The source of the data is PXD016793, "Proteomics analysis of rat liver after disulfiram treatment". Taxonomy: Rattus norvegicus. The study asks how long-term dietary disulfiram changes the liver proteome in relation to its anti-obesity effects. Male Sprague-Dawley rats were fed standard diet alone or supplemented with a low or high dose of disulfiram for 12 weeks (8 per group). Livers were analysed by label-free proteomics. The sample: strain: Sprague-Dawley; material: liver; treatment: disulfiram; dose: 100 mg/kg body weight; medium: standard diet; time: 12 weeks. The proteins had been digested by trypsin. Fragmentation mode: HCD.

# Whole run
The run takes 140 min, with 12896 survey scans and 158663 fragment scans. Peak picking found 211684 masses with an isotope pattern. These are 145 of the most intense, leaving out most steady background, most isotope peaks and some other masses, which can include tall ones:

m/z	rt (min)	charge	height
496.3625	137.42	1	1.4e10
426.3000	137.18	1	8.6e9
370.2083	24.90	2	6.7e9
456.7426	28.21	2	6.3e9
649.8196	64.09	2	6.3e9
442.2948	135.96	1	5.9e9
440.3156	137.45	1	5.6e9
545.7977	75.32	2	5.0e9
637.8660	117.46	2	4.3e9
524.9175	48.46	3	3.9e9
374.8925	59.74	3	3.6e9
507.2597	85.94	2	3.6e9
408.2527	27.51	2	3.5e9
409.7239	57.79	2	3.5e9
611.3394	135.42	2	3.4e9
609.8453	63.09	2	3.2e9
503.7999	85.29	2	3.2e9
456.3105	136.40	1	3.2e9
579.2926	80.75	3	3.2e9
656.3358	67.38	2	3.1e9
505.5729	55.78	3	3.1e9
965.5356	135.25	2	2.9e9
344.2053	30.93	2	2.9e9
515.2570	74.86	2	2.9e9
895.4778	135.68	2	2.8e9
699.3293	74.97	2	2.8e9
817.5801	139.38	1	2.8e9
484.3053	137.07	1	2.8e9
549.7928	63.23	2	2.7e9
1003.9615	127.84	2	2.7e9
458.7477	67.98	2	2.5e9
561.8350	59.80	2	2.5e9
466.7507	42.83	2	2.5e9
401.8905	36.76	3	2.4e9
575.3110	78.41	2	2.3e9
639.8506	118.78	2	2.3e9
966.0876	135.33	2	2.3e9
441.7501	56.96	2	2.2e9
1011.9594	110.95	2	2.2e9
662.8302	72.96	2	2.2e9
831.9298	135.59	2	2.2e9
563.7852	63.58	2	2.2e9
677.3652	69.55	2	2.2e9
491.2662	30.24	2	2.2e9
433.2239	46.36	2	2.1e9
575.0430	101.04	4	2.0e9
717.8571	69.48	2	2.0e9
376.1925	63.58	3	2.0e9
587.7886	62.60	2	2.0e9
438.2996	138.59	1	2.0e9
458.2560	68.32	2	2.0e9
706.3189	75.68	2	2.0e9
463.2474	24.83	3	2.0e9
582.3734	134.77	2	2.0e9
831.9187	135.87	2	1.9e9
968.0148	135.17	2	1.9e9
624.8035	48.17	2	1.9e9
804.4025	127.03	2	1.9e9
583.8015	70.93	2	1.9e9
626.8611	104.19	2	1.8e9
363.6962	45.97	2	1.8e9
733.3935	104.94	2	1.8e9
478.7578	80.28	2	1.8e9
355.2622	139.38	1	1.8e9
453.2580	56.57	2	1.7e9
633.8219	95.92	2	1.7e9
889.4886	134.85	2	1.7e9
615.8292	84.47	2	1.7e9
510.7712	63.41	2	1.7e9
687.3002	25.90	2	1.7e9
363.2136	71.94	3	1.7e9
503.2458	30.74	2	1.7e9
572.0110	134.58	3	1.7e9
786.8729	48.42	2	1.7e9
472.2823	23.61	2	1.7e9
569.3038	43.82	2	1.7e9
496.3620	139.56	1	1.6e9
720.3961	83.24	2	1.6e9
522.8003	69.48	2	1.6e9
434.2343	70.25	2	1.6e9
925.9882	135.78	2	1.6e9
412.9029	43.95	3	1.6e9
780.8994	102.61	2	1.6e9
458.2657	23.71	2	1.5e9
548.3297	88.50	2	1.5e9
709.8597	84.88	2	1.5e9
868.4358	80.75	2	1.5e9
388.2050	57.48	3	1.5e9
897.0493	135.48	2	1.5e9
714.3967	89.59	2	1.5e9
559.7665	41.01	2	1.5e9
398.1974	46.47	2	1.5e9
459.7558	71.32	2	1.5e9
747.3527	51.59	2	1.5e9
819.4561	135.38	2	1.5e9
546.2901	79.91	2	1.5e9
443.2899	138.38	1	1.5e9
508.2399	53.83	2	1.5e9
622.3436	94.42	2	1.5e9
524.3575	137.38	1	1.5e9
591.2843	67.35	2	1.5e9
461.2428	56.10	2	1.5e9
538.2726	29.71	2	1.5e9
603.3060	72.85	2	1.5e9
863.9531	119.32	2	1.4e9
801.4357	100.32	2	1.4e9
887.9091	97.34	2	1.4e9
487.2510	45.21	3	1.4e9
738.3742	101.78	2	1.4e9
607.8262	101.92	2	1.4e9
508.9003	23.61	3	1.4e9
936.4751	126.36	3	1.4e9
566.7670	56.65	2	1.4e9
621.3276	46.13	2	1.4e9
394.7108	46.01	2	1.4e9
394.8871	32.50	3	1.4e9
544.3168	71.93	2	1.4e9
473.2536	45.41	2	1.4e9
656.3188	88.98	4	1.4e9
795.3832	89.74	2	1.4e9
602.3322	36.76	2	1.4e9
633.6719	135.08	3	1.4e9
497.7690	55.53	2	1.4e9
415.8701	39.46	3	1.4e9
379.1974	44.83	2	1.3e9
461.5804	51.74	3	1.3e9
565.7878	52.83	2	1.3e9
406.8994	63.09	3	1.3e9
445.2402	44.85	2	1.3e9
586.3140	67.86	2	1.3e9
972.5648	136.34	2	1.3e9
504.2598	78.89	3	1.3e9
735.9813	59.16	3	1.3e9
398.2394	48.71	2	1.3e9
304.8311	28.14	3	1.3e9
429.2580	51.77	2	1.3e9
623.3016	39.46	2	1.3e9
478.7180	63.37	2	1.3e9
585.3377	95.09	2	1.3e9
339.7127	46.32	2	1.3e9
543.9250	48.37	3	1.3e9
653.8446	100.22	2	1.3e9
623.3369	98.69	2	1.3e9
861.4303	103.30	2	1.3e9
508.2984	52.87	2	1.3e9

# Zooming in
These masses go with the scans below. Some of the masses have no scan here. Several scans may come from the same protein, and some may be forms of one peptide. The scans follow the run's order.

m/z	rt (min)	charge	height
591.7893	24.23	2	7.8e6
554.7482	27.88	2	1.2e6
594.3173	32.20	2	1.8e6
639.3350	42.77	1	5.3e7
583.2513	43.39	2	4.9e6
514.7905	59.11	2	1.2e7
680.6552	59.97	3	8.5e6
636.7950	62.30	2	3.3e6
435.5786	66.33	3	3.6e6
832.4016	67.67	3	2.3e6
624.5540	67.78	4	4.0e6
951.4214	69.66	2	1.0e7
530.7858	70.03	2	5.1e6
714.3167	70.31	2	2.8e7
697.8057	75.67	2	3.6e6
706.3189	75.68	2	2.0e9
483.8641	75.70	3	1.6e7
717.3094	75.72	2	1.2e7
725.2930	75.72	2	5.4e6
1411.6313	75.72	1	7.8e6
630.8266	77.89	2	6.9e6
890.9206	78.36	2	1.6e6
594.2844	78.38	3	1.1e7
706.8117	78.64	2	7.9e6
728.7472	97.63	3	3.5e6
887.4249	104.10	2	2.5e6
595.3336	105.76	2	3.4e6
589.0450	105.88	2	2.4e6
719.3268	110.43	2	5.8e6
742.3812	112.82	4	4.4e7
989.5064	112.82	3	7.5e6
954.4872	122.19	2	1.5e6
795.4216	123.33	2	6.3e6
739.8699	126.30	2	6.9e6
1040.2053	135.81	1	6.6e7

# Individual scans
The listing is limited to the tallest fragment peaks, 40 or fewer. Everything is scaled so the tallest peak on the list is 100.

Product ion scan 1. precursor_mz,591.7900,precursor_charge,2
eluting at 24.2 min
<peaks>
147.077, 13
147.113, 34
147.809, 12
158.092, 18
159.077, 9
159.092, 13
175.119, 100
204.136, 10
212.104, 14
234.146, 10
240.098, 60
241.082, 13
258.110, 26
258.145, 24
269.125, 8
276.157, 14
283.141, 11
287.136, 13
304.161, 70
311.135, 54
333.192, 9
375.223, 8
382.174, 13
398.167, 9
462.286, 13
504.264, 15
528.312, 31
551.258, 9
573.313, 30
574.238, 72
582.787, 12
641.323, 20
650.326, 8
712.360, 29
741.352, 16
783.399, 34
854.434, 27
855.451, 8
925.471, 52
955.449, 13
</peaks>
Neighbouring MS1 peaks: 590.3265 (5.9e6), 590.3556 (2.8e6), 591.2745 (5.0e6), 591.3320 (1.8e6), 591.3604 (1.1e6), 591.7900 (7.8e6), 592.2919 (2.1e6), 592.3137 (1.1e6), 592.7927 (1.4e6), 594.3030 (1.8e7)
Top hit: EQAAAAHEVEK (99%)
Source protein: Kinectin 1 (Ktn1, A0A8I6A4W2)
Peak identities: y(1) at 147.113, b(2)-H2O at 240.098, b(2)-NH3 at 241.082, b(2) at 258.110, y(2)-H2O at 258.145, y(2) at 276.157, b(3)-H2O at 311.135, y(3) at 375.223, b(4)-H2O at 382.174, y(4) at 504.264, prec-H2O++ at 582.787, y(5) at 641.323, y(6) at 712.360, y(7) at 783.399, y(8) at 854.434, y(9) at 925.471

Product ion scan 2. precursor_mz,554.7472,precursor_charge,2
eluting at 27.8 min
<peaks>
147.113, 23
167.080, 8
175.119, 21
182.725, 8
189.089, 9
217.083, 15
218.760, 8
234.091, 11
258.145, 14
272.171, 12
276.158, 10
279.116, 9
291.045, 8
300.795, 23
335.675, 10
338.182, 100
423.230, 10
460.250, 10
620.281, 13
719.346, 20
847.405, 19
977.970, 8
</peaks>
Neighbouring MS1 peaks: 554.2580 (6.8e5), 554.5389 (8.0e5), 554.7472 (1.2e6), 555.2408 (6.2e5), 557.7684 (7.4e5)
Top hit: C(cam)TQVC(cam)STPR (99%)
Source protein: Kinectin 1 (Ktn1, A0A8I6A4W2)
Peak identities: y(1) at 175.119, a(2) at 234.091, y(2) at 272.171, y(4) at 460.250, y(5) at 620.281, y(6) at 719.346, y(7) at 847.405

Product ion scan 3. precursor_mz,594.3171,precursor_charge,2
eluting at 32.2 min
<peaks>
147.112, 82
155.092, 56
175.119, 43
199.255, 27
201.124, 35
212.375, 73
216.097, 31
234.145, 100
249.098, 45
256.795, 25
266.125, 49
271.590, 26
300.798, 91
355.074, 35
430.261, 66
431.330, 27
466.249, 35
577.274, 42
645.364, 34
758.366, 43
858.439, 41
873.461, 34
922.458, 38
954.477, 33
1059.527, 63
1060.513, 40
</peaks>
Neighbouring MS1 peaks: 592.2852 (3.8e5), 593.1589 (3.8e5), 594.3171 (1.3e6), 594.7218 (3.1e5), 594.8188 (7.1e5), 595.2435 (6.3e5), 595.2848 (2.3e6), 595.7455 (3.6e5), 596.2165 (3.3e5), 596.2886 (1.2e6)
Top hit: KADIDQSPVSK (99%)
Source protein: Peptidyl-prolyl cis-trans isomerase G (Ppig, O55035)
Peak identities: y(1) at 147.112, y(2) at 234.145, y(4) at 430.261, y(6) at 645.364, b(7) at 758.366, y(8) at 873.461, b(9) at 954.477, y(10) at 1059.527

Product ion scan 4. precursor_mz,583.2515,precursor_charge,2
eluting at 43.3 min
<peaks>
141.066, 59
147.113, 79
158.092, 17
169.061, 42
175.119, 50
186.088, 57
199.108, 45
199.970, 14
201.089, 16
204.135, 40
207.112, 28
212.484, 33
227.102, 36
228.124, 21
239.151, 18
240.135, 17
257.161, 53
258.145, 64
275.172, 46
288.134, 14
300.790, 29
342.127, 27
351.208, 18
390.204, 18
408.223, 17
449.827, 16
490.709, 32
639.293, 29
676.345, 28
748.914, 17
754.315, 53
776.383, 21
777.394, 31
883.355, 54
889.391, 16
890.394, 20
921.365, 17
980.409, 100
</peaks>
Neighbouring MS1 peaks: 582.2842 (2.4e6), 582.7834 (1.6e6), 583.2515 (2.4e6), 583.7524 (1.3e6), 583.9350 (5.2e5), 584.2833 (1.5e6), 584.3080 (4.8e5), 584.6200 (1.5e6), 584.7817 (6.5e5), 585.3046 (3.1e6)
Top hit: ANPEDC(cam)AGFGK (99%)
Source protein: Microsomal glutathione S-transferase 1 (Mgst1, P08011)
Peak identities: y(1) at 147.113, a(2) at 158.092, b(2)-NH3 at 169.061, b(2) at 186.088, int PE-CO at 199.108, y(2) at 204.135, int PE at 227.102, y(5)++ at 240.135, int PED at 342.127, y(3) at 351.208, y(4) at 408.223, y(9)++ at 490.709, y(6) at 639.293, y(7) at 754.315, y(8) at 883.355, y(9) at 980.409

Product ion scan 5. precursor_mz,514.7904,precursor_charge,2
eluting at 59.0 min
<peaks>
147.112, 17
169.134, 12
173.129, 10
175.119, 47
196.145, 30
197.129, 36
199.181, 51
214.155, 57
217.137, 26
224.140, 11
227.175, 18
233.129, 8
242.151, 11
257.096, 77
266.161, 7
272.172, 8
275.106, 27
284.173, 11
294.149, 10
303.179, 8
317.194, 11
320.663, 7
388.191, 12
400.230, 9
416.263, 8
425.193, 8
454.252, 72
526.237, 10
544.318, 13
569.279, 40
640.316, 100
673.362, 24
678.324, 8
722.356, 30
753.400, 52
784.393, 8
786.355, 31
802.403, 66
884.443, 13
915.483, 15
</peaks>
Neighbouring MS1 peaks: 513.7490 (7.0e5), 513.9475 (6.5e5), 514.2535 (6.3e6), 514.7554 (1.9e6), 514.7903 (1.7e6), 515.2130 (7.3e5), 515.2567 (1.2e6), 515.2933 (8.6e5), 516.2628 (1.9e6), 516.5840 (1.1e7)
Top hit: LLEEQLQR (99%)
Source protein: Kinectin 1 (Ktn1, A0A8I6A4W2)
Peak identities: y(1) at 175.119, a(2) at 199.181, b(2) at 227.175, y(2) at 303.179, y(3) at 416.263, y(4) at 544.318, y(5) at 673.362, y(6)-H2O at 784.393, y(6) at 802.403, y(7) at 915.483

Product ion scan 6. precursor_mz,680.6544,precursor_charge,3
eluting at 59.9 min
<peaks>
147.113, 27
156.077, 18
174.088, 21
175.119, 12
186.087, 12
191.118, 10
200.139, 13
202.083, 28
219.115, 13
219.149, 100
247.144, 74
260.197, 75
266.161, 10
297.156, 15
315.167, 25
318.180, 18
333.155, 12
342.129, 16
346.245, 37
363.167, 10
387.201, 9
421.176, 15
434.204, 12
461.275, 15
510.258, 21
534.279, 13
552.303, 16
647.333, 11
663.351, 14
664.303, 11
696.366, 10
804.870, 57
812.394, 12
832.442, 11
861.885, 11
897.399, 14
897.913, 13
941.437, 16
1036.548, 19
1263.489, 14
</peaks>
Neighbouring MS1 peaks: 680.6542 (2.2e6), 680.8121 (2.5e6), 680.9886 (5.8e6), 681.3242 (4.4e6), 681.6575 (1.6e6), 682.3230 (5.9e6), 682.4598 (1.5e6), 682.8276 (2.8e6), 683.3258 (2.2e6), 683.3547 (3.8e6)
Top hit: VFANPEDC(cam)AGFGKGEN(deam)AKK (98%)
Source protein: Microsomal glutathione S-transferase 1 (Mgst1, P08011)
Peak identities: y(1) at 147.113, int AN at 186.087, int FA-CO at 191.118, int AK at 200.139, int FA at 219.115, a(2) at 219.149, b(2) at 247.144, y(6)-H2O++ at 315.167, b(3) at 318.180, int FAN at 333.155, int PED at 342.129, y(3) at 346.245, y(4) at 461.275, y(10)-NH3++ at 510.258, y(6) at 647.333, y(15)++ at 804.870, y(8) at 832.442, y(16)++ at 861.885, y(17)++ at 897.399, y(10) at 1036.548

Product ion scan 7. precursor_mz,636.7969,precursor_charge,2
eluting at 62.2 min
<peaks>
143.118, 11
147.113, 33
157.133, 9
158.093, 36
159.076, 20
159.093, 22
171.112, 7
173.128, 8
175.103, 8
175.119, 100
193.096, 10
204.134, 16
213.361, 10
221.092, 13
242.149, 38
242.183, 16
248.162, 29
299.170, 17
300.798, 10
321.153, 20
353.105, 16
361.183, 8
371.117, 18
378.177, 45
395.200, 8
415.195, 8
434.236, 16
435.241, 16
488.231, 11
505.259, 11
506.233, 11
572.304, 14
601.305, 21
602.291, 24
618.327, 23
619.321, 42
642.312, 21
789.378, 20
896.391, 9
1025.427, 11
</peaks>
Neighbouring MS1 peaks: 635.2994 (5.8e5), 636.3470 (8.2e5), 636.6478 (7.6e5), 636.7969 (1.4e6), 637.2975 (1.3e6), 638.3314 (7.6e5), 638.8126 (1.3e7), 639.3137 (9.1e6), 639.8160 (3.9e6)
Top hit: (pyro)-QDGSLFHQETK (99%)
Source protein: Kinectin 1 (Ktn1, A0A8I6A4W2)
Peak identities: y(1) at 147.113, y(2) at 248.162, b(4)-H2O at 353.105, b(4) at 371.117, y(6)++ at 395.200, y(4)-NH3 at 488.231, y(4) at 505.259, y(5) at 642.312, y(6) at 789.378, b(8) at 896.391, b(9) at 1025.427

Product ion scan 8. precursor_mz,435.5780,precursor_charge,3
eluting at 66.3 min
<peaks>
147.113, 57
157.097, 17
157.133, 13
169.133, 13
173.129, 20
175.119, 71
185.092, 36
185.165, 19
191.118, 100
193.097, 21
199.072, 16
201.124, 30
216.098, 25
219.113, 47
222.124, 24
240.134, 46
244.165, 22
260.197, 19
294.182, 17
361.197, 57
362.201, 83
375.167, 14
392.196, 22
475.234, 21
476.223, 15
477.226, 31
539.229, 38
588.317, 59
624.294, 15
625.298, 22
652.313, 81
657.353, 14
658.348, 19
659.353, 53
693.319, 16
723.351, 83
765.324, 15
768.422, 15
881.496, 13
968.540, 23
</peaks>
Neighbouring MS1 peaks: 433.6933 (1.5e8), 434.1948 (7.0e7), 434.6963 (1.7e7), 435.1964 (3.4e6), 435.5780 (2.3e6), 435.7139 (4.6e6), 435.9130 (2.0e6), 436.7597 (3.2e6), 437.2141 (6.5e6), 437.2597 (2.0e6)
Top hit: (pyro)-QKPSLEEHIIK (90%)
Source protein: Kinectin 1 (Ktn1, A0A8I6A4W2)
Peak identities: y(1) at 147.113, b(2)-H2O at 222.124, b(2) at 240.134, y(2) at 260.197, y(6) at 768.422, y(8) at 968.540

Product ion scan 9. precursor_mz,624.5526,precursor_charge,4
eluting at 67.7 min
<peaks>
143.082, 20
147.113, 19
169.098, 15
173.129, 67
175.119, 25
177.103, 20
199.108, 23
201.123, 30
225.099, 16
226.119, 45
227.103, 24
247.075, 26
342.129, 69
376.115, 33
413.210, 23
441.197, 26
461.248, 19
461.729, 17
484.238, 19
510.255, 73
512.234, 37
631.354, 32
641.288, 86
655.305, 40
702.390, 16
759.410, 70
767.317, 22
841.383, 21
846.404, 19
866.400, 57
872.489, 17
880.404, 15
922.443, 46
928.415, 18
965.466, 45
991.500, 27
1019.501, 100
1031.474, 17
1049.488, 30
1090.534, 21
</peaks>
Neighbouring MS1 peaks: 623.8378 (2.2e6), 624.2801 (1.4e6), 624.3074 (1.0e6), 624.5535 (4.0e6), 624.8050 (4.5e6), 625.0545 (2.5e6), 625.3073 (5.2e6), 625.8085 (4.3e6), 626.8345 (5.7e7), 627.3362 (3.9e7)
Top hit: HSLSSEPQVPEDVAPPGSSPHANR (90%)
Source protein: Epidermal growth factor receptor kinase substrate 8-like protein 2 (Eps8l2_predicted, A6HXU8)
Peak identities: y(1) at 175.119, b(2) at 225.099, int PED at 342.129, int VPED at 441.197, y(9)++ at 461.729, y(10)++ at 510.255, int PEDVA at 512.234, b(6) at 641.288, b(8) at 866.400, y(9) at 922.443, b(9) at 965.466, y(10) at 1019.501, y(11) at 1090.534

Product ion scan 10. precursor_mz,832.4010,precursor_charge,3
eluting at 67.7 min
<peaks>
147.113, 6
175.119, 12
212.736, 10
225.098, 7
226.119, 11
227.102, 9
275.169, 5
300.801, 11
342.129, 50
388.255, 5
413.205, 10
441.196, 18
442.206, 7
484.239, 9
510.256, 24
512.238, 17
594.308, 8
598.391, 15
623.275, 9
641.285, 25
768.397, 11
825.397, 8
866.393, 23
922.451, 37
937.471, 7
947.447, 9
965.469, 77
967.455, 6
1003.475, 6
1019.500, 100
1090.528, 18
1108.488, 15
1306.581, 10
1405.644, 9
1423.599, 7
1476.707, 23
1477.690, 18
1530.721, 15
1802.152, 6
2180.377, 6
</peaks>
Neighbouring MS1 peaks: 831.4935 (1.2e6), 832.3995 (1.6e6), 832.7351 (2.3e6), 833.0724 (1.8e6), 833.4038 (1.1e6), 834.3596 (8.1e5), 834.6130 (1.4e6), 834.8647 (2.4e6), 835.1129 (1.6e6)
The same neutral mass as scan 9, at another charge and at about the same time. The peaks in common include scan 9's b(6), b(8), b(9), y(1), y(9), y(10), y(10)++ and y(11).
Top hit: HSLSSEPQVPEDVAPPGSSPHANR (99%)
Source protein: Epidermal growth factor receptor kinase substrate 8-like protein 2 (Eps8l2_predicted, A6HXU8)
Peak identities: y(1) at 175.119, b(2) at 225.098, int PQ at 226.119, int EP at 227.102, int PED at 342.129, y(8)++ at 413.205, int VPED at 441.196, y(10)++ at 510.256, b(5) at 512.238, y(5) at 594.308, b(6)-H2O at 623.275, b(6) at 641.285, y(8) at 825.397, b(8) at 866.393, y(9) at 922.451, a(9) at 937.471, b(9)-H2O at 947.447, b(9) at 965.469, y(10) at 1019.500, y(11) at 1090.528, b(12) at 1306.581, b(13) at 1405.644, b(14) at 1476.707, y(15) at 1530.721

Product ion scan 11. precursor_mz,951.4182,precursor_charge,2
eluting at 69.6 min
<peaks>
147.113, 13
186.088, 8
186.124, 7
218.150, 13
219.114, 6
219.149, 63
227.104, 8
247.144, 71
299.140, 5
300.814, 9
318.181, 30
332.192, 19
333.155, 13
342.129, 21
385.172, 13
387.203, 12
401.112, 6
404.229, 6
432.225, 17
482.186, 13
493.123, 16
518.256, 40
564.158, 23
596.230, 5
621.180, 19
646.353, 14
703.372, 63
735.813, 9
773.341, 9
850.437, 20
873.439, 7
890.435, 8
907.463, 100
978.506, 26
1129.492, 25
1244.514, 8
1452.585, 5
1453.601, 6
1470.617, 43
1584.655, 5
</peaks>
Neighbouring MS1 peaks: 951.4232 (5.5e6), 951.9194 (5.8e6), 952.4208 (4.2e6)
Compared with scan 6, this peptide measures about 138.12 Da lighter. The peaks in common include that scan's b(2), b(3) and y(1). Moved by the same mass, divided by the ion's charge: scan 6's y(15)++ to 735.813 (y(14)++ here).
Top hit: VFANPEDC(triox)AGFGKGENAK (90%)
Source protein: Microsomal glutathione S-transferase 1 (Mgst1, P08011)
Peak identities: y(1) at 147.113, int AN at 186.088, int GK at 186.124, y(2) at 218.150, int FA at 219.114, a(2) at 219.149, int PE at 227.104, b(2) at 247.144, b(3) at 318.181, y(3) at 332.192, int FAN at 333.155, int PED at 342.129, a(4) at 404.229, b(4) at 432.225, int PEDC(triox) at 493.123, y(5) at 518.256, int PEDC(triox)A at 564.158, int PEDC(triox)AG at 621.180, y(6) at 646.353, y(7) at 703.372, y(14)++ at 735.813, b(7) at 773.341, y(8) at 850.437, y(9)-NH3 at 890.435, y(9) at 907.463, y(10) at 978.506, y(11) at 1129.492, y(12) at 1244.514, y(14)-H2O at 1452.585, y(14)-NH3 at 1453.601, y(14) at 1470.617, y(15) at 1584.655

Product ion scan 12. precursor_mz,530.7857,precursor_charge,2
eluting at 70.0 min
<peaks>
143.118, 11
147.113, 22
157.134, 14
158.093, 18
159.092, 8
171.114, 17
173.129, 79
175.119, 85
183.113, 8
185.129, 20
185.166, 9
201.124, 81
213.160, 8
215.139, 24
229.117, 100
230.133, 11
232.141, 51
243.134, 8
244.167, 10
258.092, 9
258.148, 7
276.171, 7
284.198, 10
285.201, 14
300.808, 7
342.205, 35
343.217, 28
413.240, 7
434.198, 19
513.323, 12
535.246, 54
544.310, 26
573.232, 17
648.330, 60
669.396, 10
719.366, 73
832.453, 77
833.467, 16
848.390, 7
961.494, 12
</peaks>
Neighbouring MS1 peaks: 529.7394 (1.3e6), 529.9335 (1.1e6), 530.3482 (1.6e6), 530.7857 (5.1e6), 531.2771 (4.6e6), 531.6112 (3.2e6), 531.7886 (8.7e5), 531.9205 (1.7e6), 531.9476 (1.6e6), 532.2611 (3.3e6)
Top hit: VELALTSDGR (99%)
Source protein: Large ribosomal subunit protein mL42 (Mrpl42, P0C2B9)
Peak identities: int LA-CO at 157.134, y(1)-NH3 at 158.093, y(1) at 175.119, int LA at 185.129, a(2) at 201.124, int LT at 215.139, b(2) at 229.117, y(2) at 232.141, int EL at 243.134, b(3) at 342.205, b(4) at 413.240, y(4) at 434.198, y(5) at 535.246, y(6) at 648.330, y(7) at 719.366, y(8) at 832.453, y(9) at 961.494

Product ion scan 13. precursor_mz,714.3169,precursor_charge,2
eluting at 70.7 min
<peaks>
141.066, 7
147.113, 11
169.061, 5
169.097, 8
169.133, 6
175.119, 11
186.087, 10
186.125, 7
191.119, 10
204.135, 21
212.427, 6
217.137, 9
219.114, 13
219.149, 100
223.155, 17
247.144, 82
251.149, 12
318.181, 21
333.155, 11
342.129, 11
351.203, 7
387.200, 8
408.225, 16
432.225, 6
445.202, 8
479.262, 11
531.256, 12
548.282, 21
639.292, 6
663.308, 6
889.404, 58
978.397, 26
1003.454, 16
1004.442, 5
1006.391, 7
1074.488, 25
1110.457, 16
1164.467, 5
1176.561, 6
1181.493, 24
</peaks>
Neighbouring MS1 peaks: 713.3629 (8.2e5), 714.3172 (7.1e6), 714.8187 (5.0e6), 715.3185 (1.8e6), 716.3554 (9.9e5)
Against scan 4, this peptide measures about 262.13 Da heavier. Shared peaks include scan 4's y(1), y(2), y(3), y(4) and y(6).
Top hit: VFANP(ox)EDC(cam)AGFGK (70%)
Source protein: Microsomal glutathione S-transferase 1 (Mgst1, P08011), if the peptide is right
Peak identities: y(1) at 147.113, int AN at 186.087, y(2)-H2O at 186.125, int FA-CO at 191.119, y(2) at 204.135, int FA at 219.114, a(2) at 219.149, b(2) at 247.144, b(3) at 318.181, int FAN at 333.155, y(3) at 351.203, y(4) at 408.225, b(4) at 432.225, y(5) at 479.262, y(6) at 639.292, y(9)-H2O at 978.397, y(10) at 1110.457, y(11)-NH3 at 1164.467, y(11) at 1181.493

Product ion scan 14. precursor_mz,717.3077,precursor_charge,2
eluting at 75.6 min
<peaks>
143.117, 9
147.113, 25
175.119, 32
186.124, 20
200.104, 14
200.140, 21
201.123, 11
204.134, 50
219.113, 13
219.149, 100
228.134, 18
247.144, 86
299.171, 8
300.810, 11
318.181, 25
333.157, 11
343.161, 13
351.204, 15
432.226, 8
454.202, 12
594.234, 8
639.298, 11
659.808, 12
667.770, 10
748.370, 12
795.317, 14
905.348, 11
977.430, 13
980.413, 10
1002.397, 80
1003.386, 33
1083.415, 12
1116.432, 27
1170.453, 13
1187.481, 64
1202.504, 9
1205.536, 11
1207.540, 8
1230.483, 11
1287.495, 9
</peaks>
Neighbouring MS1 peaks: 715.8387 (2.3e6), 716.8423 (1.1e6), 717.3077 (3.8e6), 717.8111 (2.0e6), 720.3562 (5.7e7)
Compared with scan 4, this peptide measures about 268.11 Da heavier. Recurring here: that scan's y(1), y(2), y(3) and y(6).
Top hit: VFANPEDC(cam)AGFGK and a sodium ion in place of a proton (+21.982 Da), position not fixed by the fragments (90%)
Source protein: Microsomal glutathione S-transferase 1 (Mgst1, P08011)
Peak identities: y(1) at 147.113, y(2)-H2O at 186.124, y(2) at 204.134, int FA at 219.113, a(2) at 219.149, b(2) at 247.144, b(3) at 318.181, int FAN at 333.157, y(3) at 351.204, b(4) at 432.226, y(11)++ at 594.234, y(6) at 639.298, y(12)++ at 667.770, b(7) at 795.317, y(8) at 905.348, y(9) at 1002.397, b(10) at 1083.415, y(10) at 1116.432, y(11)-NH3 at 1170.453, y(11) at 1187.481, b(11) at 1230.483, b(12) at 1287.495

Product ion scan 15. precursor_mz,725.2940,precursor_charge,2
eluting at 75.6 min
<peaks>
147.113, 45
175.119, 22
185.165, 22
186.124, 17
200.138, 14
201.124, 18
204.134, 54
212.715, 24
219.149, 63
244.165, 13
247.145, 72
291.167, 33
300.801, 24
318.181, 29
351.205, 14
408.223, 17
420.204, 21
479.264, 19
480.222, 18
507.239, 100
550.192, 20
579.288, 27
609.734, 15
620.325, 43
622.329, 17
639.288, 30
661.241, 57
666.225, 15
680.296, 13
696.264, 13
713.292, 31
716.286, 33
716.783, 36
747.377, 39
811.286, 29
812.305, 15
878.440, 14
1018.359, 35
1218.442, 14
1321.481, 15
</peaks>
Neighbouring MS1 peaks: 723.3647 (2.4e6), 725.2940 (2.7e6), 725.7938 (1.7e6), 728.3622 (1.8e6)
Relative to scan 14, the neutral mass is about 15.97 Da heavier. Shared peaks include that scan's b(2), b(3), y(1), y(2), y(3) and y(6). Shifted by that mass: that scan's b(7) to 811.286, y(9) to 1018.359.
Top hit: VFANPEDC(cam)AGFGK with a calcium ion in place of two protons (+37.947 Da) (unlocalised) (90%)
Source protein: Microsomal glutathione S-transferase 1 (Mgst1, P08011)
Peak identities: y(1) at 147.113, y(2)-H2O at 186.124, y(2) at 204.134, a(2) at 219.149, b(2) at 247.145, b(3) at 318.181, y(3) at 351.205, y(4) at 408.223, y(5) at 479.264, y(6) at 639.288, b(6) at 696.264, prec-H2O++ at 716.286, prec-NH3++ at 716.783, b(7) at 811.286, y(9) at 1018.359

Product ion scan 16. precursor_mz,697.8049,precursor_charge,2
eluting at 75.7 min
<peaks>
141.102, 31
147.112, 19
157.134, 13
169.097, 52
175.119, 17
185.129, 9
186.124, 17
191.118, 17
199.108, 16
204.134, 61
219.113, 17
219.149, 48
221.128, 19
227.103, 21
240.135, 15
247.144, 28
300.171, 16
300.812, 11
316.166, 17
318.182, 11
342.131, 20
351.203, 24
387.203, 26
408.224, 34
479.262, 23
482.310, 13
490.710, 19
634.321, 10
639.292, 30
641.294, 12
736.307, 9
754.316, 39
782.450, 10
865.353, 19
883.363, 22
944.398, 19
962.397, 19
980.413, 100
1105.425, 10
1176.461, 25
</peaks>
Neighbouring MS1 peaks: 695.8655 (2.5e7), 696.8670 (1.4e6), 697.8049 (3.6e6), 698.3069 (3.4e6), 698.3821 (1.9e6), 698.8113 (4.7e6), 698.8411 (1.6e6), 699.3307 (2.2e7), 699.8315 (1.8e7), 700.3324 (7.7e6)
Compared with scan 14, this peptide measures about 39.01 Da lighter. Shared peaks include scan 14's b(2), b(3), y(1), y(2), y(3) and y(6).
Top hit: VFAN(-nh3)PEDC(cam)AGFGK (90%)
Source protein: Microsomal glutathione S-transferase 1 (Mgst1, P08011)
Peak identities: y(1) at 147.112, y(2)-H2O at 186.124, int FA-CO at 191.118, int PE-CO at 199.108, y(2) at 204.134, int FA at 219.113, a(2) at 219.149, int PE at 227.103, b(2) at 247.144, b(3)-H2O at 300.171, b(3) at 318.182, int PED at 342.131, y(3) at 351.203, y(4) at 408.224, y(5) at 479.262, y(9)++ at 490.710, y(6) at 639.292, b(6) at 641.294, y(7)-H2O at 736.307, y(7) at 754.316, y(8)-H2O at 865.353, y(8) at 883.363, y(9)-H2O at 962.397, y(9) at 980.413

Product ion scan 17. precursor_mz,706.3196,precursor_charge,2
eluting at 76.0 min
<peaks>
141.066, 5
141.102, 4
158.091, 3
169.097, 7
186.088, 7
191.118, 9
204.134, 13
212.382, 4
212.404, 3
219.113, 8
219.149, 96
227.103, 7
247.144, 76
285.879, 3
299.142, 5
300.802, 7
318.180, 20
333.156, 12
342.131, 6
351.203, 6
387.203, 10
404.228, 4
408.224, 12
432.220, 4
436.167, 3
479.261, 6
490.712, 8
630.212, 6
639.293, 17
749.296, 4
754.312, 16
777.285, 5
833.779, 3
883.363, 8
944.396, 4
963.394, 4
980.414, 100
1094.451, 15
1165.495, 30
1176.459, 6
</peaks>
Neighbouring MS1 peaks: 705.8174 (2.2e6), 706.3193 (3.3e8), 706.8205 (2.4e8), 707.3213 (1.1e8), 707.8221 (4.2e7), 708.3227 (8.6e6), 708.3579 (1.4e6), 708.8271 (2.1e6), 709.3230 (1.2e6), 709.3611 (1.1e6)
Relative to scan 16, the neutral mass is about 17.03 Da heavier. Recurring here: scan 16's y(3), y(4), y(5), y(6), y(7), y(8), y(9) and y(9)++.
Top hit: VFANPEDC(cam)AGFGK (99%)
Source protein: Microsomal glutathione S-transferase 1 (Mgst1, P08011)
Peak identities: int AN-CO at 158.091, int AN at 186.088, int FA-CO at 191.118, y(2) at 204.134, int FA at 219.113, a(2) at 219.149, int PE at 227.103, b(2) at 247.144, b(3) at 318.180, int FAN at 333.156, int PED at 342.131, y(3) at 351.203, a(4) at 404.228, y(4) at 408.224, b(4) at 432.220, int C(cam)AGF at 436.167, y(5) at 479.261, y(9)++ at 490.712, y(6) at 639.293, y(7) at 754.312, y(8) at 883.363, y(9)-NH3 at 963.394, y(9) at 980.414, y(10) at 1094.451, y(11) at 1165.495

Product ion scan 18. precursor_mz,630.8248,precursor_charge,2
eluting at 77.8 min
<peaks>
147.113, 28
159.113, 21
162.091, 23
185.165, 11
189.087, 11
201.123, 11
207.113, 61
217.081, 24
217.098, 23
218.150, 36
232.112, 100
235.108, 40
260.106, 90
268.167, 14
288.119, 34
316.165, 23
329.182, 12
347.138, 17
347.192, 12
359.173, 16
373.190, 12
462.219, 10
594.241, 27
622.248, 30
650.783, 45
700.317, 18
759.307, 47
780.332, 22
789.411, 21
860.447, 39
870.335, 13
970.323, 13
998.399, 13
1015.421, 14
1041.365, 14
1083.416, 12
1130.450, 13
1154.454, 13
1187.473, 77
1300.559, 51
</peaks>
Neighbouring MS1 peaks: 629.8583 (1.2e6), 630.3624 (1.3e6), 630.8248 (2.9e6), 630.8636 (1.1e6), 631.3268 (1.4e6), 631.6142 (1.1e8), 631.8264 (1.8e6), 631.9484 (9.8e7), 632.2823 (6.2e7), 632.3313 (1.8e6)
Top hit: SEAIATVDDAIR (90%)
Source protein: Epidermal growth factor receptor kinase substrate 8-like protein 2 (Eps8l2_predicted, A6HXU8)
Peak identities: a(2) at 189.087, b(2) at 217.081, b(3) at 288.119, y(7) at 789.411, y(8) at 860.447
Further peaks fit a co-eluting peptide: FSVC(cam)VLGDQQHC(cam)DEAK [z=3] - y(1) at 147.113, y(2) at 218.150, b(2) at 235.108, y(3) at 347.192, y(4) at 462.219, y(5) at 622.248, y(6) at 759.307, y(8) at 1015.421, y(9) at 1130.450, y(10) at 1187.473, y(11) at 1300.559

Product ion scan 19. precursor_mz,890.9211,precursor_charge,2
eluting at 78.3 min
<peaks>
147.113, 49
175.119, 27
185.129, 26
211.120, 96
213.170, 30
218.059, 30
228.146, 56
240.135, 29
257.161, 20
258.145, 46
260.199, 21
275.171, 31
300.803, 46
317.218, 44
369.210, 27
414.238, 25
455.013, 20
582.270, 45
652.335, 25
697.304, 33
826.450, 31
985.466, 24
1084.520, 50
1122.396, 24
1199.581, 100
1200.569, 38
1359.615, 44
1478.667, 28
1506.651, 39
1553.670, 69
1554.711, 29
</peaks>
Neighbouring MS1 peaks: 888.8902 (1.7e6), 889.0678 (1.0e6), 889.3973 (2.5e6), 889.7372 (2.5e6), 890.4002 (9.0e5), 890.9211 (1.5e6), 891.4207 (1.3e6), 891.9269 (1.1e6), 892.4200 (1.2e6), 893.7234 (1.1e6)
Top hit: ARPPTEGEFVDC(cam)FQK (99%)
Source protein: Epidermal growth factor receptor kinase substrate 8-like protein 2 (Eps8l2_predicted, A6HXU8)
Peak identities: y(1) at 147.113, b(2)-NH3 at 211.120, b(2) at 228.146, y(2)-H2O at 257.161, y(2)-NH3 at 258.145, y(2) at 275.171, y(4) at 582.270, b(6) at 652.335, y(5) at 697.304, b(9) at 985.466, b(11) at 1199.581, b(12) at 1359.615, a(13) at 1478.667, b(13) at 1506.651, y(13) at 1553.670

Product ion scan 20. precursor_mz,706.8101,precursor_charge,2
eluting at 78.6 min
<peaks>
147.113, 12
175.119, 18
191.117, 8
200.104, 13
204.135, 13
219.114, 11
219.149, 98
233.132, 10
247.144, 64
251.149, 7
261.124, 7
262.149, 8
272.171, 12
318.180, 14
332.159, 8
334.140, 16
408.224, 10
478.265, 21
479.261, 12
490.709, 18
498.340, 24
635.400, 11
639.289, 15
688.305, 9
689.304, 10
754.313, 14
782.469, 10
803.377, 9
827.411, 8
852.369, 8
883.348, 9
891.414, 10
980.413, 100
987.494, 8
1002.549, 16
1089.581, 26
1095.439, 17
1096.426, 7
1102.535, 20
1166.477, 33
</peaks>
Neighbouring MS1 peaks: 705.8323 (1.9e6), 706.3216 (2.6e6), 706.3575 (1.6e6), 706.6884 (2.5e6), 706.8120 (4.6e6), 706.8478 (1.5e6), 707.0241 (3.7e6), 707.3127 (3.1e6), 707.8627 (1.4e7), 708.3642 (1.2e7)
Against scan 17, the neutral mass is about 0.98 Da heavier. Recurring here: that scan's b(3), y(2), y(4), y(5), y(6), y(7), y(9) and y(9)++. Moved by the same mass: scan 17's y(10) to 1095.439, y(11) to 1166.477.
Top hit: VFAN(deam)PEDC(cam)AGFGK (99%)
Source protein: Microsomal glutathione S-transferase 1 (Mgst1, P08011)
Peak identities: y(1) at 147.113, int FA-CO at 191.117, y(2) at 204.135, int FA at 219.114, a(2) at 219.149, b(2) at 247.144, b(3) at 318.180, int FAN(deam) at 334.140, y(4) at 408.224, y(5) at 479.261, y(9)++ at 490.709, y(6) at 639.289, y(7) at 754.313, y(9) at 980.413, y(10) at 1095.439, y(11) at 1166.477

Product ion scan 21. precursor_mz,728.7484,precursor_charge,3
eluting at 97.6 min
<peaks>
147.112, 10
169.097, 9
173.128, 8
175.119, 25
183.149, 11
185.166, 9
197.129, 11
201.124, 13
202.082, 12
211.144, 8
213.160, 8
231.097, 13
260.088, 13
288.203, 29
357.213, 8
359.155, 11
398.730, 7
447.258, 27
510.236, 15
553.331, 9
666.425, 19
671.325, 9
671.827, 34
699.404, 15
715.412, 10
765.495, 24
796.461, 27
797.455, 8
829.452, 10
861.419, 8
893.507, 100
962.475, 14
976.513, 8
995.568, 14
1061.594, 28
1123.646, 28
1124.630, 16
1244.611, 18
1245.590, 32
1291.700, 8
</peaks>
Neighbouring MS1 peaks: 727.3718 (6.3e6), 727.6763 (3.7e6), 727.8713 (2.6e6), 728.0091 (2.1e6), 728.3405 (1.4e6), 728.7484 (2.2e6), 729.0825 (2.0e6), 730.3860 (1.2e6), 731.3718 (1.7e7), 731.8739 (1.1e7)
Top hit: KVEPVLVTEQPAPPPEAAALK (99%)
Source protein: Kinectin 1 (Ktn1, A0A8I6A4W2)
Peak identities: y(1) at 147.112, int PA at 169.097, int VT-CO at 173.128, int VL-CO at 185.166, int PV at 197.129, int VT at 201.124, b(2)-NH3 at 211.144, int VL at 213.160, int TE at 231.097, b(3) at 357.213, int TEQ at 359.155, y(8)++ at 398.730, y(9)++ at 447.258, b(5) at 553.331, b(6) at 666.425, y(7) at 699.404, b(7) at 765.495, y(8) at 796.461, y(9) at 893.507, b(9) at 995.568, y(11) at 1061.594, b(10) at 1123.646, b(12) at 1291.700

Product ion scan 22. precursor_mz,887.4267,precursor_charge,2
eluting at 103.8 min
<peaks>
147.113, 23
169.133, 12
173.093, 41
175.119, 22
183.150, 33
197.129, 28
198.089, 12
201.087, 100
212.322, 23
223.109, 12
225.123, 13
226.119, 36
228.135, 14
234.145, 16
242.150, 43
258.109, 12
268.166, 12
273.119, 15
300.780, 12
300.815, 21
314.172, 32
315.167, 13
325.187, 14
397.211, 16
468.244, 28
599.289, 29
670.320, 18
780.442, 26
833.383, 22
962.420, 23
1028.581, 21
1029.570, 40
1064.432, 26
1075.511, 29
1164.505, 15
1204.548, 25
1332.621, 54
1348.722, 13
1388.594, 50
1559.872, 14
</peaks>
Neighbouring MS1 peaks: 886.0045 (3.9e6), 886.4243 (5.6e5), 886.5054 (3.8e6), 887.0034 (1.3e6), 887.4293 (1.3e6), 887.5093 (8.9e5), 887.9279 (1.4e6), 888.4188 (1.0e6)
Top hit: AELQGAEIEYAMAYSK (99%)
Source protein: Myeloid-derived growth factor (Mydgf, A0A8I5ZTQ0)
Peak identities: y(1) at 147.113, a(2) at 173.093, b(2) at 201.087, y(2) at 234.145, int LQ at 242.150, int GAE at 258.109, b(3) at 314.172, y(3) at 397.211, y(4) at 468.244, y(5) at 599.289, y(6) at 670.320, y(7) at 833.383, y(8) at 962.420, y(9) at 1075.511, y(10) at 1204.548, y(12) at 1332.621

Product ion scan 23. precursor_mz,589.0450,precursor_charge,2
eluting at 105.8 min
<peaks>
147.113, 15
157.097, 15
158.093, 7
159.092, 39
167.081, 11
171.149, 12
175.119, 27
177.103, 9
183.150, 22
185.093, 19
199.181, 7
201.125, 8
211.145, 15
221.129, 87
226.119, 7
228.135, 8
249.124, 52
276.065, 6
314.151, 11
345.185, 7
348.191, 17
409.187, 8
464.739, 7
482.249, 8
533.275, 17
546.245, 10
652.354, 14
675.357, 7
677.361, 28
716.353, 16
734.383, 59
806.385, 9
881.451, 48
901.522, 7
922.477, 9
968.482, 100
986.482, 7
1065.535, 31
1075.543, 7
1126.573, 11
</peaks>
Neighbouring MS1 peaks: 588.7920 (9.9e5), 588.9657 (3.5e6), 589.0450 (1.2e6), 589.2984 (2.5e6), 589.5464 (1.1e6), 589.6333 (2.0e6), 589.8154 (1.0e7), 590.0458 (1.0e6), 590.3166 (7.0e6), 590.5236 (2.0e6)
Top hit: no confident match
Seems to contain ions of: LPSFGPYLER [z=2] - y(1) at 175.119, b(2) at 211.145, y(5) at 677.361, y(6) at 734.383, y(7) at 881.451, y(8) at 968.482, y(9) at 1065.535

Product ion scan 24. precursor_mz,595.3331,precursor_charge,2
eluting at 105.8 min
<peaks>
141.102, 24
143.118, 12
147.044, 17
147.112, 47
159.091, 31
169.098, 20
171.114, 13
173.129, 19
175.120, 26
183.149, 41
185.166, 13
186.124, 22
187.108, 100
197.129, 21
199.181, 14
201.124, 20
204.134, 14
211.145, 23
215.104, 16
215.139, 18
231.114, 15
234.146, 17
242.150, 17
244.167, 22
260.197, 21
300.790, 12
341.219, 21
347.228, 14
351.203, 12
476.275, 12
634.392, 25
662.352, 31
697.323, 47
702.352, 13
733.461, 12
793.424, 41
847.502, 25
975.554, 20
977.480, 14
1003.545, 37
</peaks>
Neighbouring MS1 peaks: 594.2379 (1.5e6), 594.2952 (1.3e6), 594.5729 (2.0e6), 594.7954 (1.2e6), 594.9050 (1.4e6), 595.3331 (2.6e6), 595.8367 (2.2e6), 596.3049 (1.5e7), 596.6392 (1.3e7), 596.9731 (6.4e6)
Top hit: DVQNVNFLLK (99%)
Source protein: Kinectin 1 (Ktn1, A0A8I6A4W2)
Peak identities: y(1) at 147.112, a(2) at 187.108, b(2) at 215.104, y(2) at 260.197, y(5) at 634.392, y(6) at 733.461, y(7) at 847.502, y(8) at 975.554
Further peaks fit a co-eluting peptide: GDARPAEIDSLWEISK [z=3] - y(2) at 234.146, y(3) at 347.228, y(4) at 476.275, y(5) at 662.352, b(7) at 697.323

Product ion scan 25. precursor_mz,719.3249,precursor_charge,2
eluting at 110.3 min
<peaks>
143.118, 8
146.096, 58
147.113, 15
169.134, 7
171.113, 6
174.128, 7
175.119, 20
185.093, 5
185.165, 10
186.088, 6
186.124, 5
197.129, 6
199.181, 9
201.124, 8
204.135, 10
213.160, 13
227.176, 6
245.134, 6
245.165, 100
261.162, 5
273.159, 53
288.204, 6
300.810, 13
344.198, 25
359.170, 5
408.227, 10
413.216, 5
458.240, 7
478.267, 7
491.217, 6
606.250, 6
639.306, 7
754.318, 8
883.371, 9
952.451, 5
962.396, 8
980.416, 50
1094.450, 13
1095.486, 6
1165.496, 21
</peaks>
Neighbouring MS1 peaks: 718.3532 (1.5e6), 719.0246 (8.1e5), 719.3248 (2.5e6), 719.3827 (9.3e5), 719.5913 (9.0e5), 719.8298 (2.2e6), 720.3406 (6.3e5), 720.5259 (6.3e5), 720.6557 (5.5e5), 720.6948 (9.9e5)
Relative to scan 17, this peptide measures about 26.01 Da heavier. Recurring here: scan 17's y(2), y(4), y(7), y(8), y(9), y(10) and y(11). Moved by the same mass: that scan's b(2) to 273.159, b(3) to 344.198, b(4) to 458.240.
Top hit: (+26)-VFANPEDC(cam)AGFGK (85%)
Source protein: Microsomal glutathione S-transferase 1 (Mgst1, P08011)
Peak identities: y(1) at 147.113, int AN at 186.088, y(2)-H2O at 186.124, y(2) at 204.135, a(2) at 245.165, b(2) at 273.159, b(3) at 344.198, y(4) at 408.227, b(4) at 458.240, y(7) at 754.318, y(8) at 883.371, y(9)-H2O at 962.396, y(9) at 980.416, y(10) at 1094.450, y(11) at 1165.496

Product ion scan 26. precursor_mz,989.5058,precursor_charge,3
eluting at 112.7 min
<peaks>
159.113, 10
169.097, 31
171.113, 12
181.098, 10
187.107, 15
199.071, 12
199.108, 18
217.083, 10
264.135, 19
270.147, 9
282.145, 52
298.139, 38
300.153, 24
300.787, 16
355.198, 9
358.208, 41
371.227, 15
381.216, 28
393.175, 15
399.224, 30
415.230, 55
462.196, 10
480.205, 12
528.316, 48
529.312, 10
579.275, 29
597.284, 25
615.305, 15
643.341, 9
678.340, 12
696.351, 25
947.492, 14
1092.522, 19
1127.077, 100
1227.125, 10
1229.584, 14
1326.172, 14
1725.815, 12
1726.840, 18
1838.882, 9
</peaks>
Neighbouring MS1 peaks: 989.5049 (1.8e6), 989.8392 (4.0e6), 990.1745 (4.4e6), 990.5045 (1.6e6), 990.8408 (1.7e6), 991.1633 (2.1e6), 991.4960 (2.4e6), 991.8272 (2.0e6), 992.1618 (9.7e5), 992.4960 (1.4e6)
Top hit: VSEPTTVPFDVRPGGVVHSFSQDIGPGGK (90%)
Source protein: Myeloid-derived growth factor (Mydgf, A0A8I5ZTQ0)
Peak identities: a(2) at 159.113, b(2)-H2O at 169.097, int IG at 171.113, int PT-H2O at 181.098, b(2) at 187.107, int SE-H2O at 199.071, int PT at 199.108, int SE at 217.083, int PTT-H2O at 282.145, b(3)-H2O at 298.139, int PTT at 300.153, y(4) at 358.208, int PTTV at 399.224, y(5) at 415.230, y(6) at 528.316, b(6)-H2O at 597.284, b(6) at 615.305, y(7) at 643.341, b(7)-H2O at 696.351, y(19)++ at 947.492, y(11) at 1092.522, y(22)++ at 1127.077, y(24)++ at 1227.125, y(12) at 1229.584, y(26)++ at 1326.172

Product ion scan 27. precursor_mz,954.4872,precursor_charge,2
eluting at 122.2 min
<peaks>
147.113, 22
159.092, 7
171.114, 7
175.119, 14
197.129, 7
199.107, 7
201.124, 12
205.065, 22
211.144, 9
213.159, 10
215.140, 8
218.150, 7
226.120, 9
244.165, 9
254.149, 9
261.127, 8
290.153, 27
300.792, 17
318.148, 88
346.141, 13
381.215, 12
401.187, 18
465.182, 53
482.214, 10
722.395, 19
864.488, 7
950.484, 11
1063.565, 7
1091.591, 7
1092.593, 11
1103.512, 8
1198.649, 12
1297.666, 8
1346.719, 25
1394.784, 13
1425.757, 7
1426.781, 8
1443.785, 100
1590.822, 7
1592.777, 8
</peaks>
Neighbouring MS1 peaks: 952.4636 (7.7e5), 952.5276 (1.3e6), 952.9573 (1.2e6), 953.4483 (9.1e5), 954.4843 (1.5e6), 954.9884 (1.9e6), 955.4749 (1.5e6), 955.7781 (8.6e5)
Top hit: M(ox)GLM(ox)PPGTQVEQLLYAK (99%)
Source protein: Sidoreflexin (Sfxn2, A6JHN0)
Peak identities: y(1) at 147.113, int GL at 171.114, y(2)-NH3 at 201.124, b(2) at 205.065, y(2) at 218.150, b(3)-CH4SO at 254.149, int LM(ox) at 261.127, a(3) at 290.153, b(3) at 318.148, y(3) at 381.215, b(4)-CH4SO at 401.187, b(4) at 465.182, y(13)++ at 722.395, y(7) at 864.488, y(12) at 1346.719, y(13)-H2O at 1425.757, y(13) at 1443.785, y(14) at 1590.822

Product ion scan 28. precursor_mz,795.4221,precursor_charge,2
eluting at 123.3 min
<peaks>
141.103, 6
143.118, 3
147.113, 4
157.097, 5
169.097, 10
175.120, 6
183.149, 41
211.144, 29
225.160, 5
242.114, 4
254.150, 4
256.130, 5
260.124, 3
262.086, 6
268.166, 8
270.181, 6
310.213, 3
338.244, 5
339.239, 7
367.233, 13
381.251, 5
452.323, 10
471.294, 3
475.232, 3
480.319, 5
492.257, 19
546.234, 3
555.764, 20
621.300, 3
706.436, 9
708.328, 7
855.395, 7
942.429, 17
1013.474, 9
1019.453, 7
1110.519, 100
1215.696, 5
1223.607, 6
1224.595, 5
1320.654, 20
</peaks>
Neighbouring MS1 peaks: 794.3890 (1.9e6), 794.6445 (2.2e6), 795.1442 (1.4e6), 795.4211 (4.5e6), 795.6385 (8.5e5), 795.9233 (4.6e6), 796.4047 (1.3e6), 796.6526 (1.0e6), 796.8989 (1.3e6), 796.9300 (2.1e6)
Top hit: VGLPLPASFSEPGYR (99%)
Source protein: Epidermal growth factor receptor kinase substrate 8-like protein 2 (Eps8l2_predicted, A6HXU8)
Peak identities: int PA-CO at 141.103, b(2) at 157.097, int PA at 169.097, y(1) at 175.120, int LP-CO at 183.149, int LP at 211.144, int PAS at 256.130, int GLP at 268.166, b(3) at 270.181, a(4) at 339.239, b(4) at 367.233, int GLPL at 381.251, a(5) at 452.323, y(4)-NH3 at 475.232, b(5) at 480.319, y(4) at 492.257, y(10)++ at 555.764, y(5) at 621.300, y(6) at 708.328, y(7) at 855.395, y(8) at 942.429, y(9) at 1013.474, y(10) at 1110.519, y(11) at 1223.607, y(12) at 1320.654

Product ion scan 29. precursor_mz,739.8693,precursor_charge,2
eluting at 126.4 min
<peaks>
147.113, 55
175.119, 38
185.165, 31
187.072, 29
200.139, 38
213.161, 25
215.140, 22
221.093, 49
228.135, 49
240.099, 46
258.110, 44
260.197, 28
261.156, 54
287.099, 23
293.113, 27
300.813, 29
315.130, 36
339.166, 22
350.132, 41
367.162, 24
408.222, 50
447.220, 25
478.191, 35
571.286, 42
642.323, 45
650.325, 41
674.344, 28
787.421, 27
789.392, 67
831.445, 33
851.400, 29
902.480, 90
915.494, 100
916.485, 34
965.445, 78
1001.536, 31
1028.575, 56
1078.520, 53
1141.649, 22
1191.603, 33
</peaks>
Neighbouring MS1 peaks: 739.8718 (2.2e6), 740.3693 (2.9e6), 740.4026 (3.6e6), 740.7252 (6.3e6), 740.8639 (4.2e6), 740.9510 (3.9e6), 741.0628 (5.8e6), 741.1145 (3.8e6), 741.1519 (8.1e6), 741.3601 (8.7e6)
Top hit: YGEQVLFAYFNK (99%)
Source protein: Sidoreflexin (Sfxn2, A6JHN0)
Peak identities: y(1) at 147.113, b(2) at 221.093, y(2) at 261.156, int GEQ at 315.130, b(3) at 350.132, y(3) at 408.222, b(4) at 478.191, y(4) at 571.286, y(5) at 642.323, y(6) at 789.392, y(7) at 902.480, y(8) at 1001.536
Further peaks fit a co-eluting peptide: GHLDNISNNLLIGAINIENGK [z=3] - y(4) at 447.220, b(6) at 650.325, y(6) at 674.344, b(8) at 851.400, b(9) at 965.445, y(10) at 1028.575, b(10) at 1078.520, y(11) at 1141.649, b(11) at 1191.603

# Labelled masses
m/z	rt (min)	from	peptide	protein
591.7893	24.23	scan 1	EQAAAAHEVEK	Ktn1
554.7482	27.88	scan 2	C(cam)TQVC(cam)STPR	Ktn1
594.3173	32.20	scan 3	KADIDQSPVSK	Ppig
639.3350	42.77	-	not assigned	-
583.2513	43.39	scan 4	ANPEDC(cam)AGFGK	Mgst1
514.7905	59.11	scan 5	LLEEQLQR	Ktn1
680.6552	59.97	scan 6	VFANPEDC(cam)AGFGKGEN(deam)AKK	Mgst1
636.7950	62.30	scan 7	(pyro)-QDGSLFHQETK	Ktn1
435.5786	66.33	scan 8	(pyro)-QKPSLEEHIIK	Ktn1
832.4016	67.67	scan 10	HSLSSEPQVPEDVAPPGSSPHANR	Epidermal growth factor receptor kinase substrate 8-like protein 2 (A6HXU8)
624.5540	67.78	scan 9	HSLSSEPQVPEDVAPPGSSPHANR	Epidermal growth factor receptor kinase substrate 8-like protein 2 (A6HXU8)
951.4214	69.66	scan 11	VFANPEDC(triox)AGFGKGENAK	Mgst1
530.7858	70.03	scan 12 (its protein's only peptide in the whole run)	VELALTSDGR	Mrpl42 (rests on one peptide)
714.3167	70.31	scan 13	VFANP(ox)EDC(cam)AGFGK (uncertain)	Mgst1, if the peptide is right
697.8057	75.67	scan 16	VFAN(-nh3)PEDC(cam)AGFGK	Mgst1
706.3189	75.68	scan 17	VFANPEDC(cam)AGFGK	Mgst1
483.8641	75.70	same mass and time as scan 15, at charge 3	VFANPEDC(cam)AGFGK, carrying a calcium ion in place of two protons (+37.947 Da) at an undetermined site	Mgst1
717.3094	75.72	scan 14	VFANPEDC(cam)AGFGK plus a sodium ion in place of a proton (+21.982 Da), site not determined	Mgst1
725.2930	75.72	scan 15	VFANPEDC(cam)AGFGK, carrying a calcium ion in place of two protons (+37.947 Da) at an undetermined site	Mgst1
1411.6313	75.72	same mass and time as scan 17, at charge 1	VFANPEDC(cam)AGFGK	Mgst1
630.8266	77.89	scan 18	SEAIATVDDAIR	Epidermal growth factor receptor kinase substrate 8-like protein 2 (A6HXU8)
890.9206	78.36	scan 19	ARPPTEGEFVDC(cam)FQK	Epidermal growth factor receptor kinase substrate 8-like protein 2 (A6HXU8)
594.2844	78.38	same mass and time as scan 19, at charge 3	ARPPTEGEFVDC(cam)FQK	Epidermal growth factor receptor kinase substrate 8-like protein 2 (A6HXU8)
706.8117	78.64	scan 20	VFAN(deam)PEDC(cam)AGFGK	Mgst1
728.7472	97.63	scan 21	KVEPVLVTEQPAPPPEAAALK	Ktn1
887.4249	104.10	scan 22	AELQGAEIEYAMAYSK	Mydgf
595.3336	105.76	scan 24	DVQNVNFLLK	Ktn1
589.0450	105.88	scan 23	not assigned	-
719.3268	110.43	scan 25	(+26)-VFANPEDC(cam)AGFGK	Mgst1
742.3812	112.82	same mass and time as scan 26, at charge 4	VSEPTTVPFDVRPGGVVHSFSQDIGPGGK	Mydgf
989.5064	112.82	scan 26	VSEPTTVPFDVRPGGVVHSFSQDIGPGGK	Mydgf
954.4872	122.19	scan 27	M(ox)GLM(ox)PPGTQVEQLLYAK	Sfxn2
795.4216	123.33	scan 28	VGLPLPASFSEPGYR	Epidermal growth factor receptor kinase substrate 8-like protein 2 (A6HXU8)
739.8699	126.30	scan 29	YGEQVLFAYFNK	Sfxn2
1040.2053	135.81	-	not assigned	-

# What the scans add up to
- Scans 1, 2, 5, 7, 8, 21 and 24: 7 peptides of Kinectin 1 (Ktn1, A0A8I6A4W2). These scans cover residues 121-131, 142-162, 191-201, 641-650, 662-672, 686-693 and 894-902 of its 1325 residues.
- Scans 4, 6, 11, 14, 15, 16, 17, 20 and 25: 4 peptides of Microsomal glutathione S-transferase 1 (Mgst1, P08011). These scans cover residues 43-61 of its 155 residues. Scan 13 may belong here too.
- Scans 9, 10, 18, 19 and 28: 4 peptides of Epidermal growth factor receptor kinase substrate 8-like protein 2 (Eps8l2_predicted, A6HXU8). These scans cover residues 65-76, 224-238, 309-323 and 479-502 of its 743 residues.
- Scans 22 and 26: 2 peptides of Myeloid-derived growth factor (Mydgf, A0A8I5ZTQ0). These scans cover residues 25-53 and 103-118 of its 166 residues.
- Scans 27 and 29: 2 peptides of Sidoreflexin (Sfxn2, A6JHN0). These scans cover residues 55-71 and 309-320 of its 322 residues.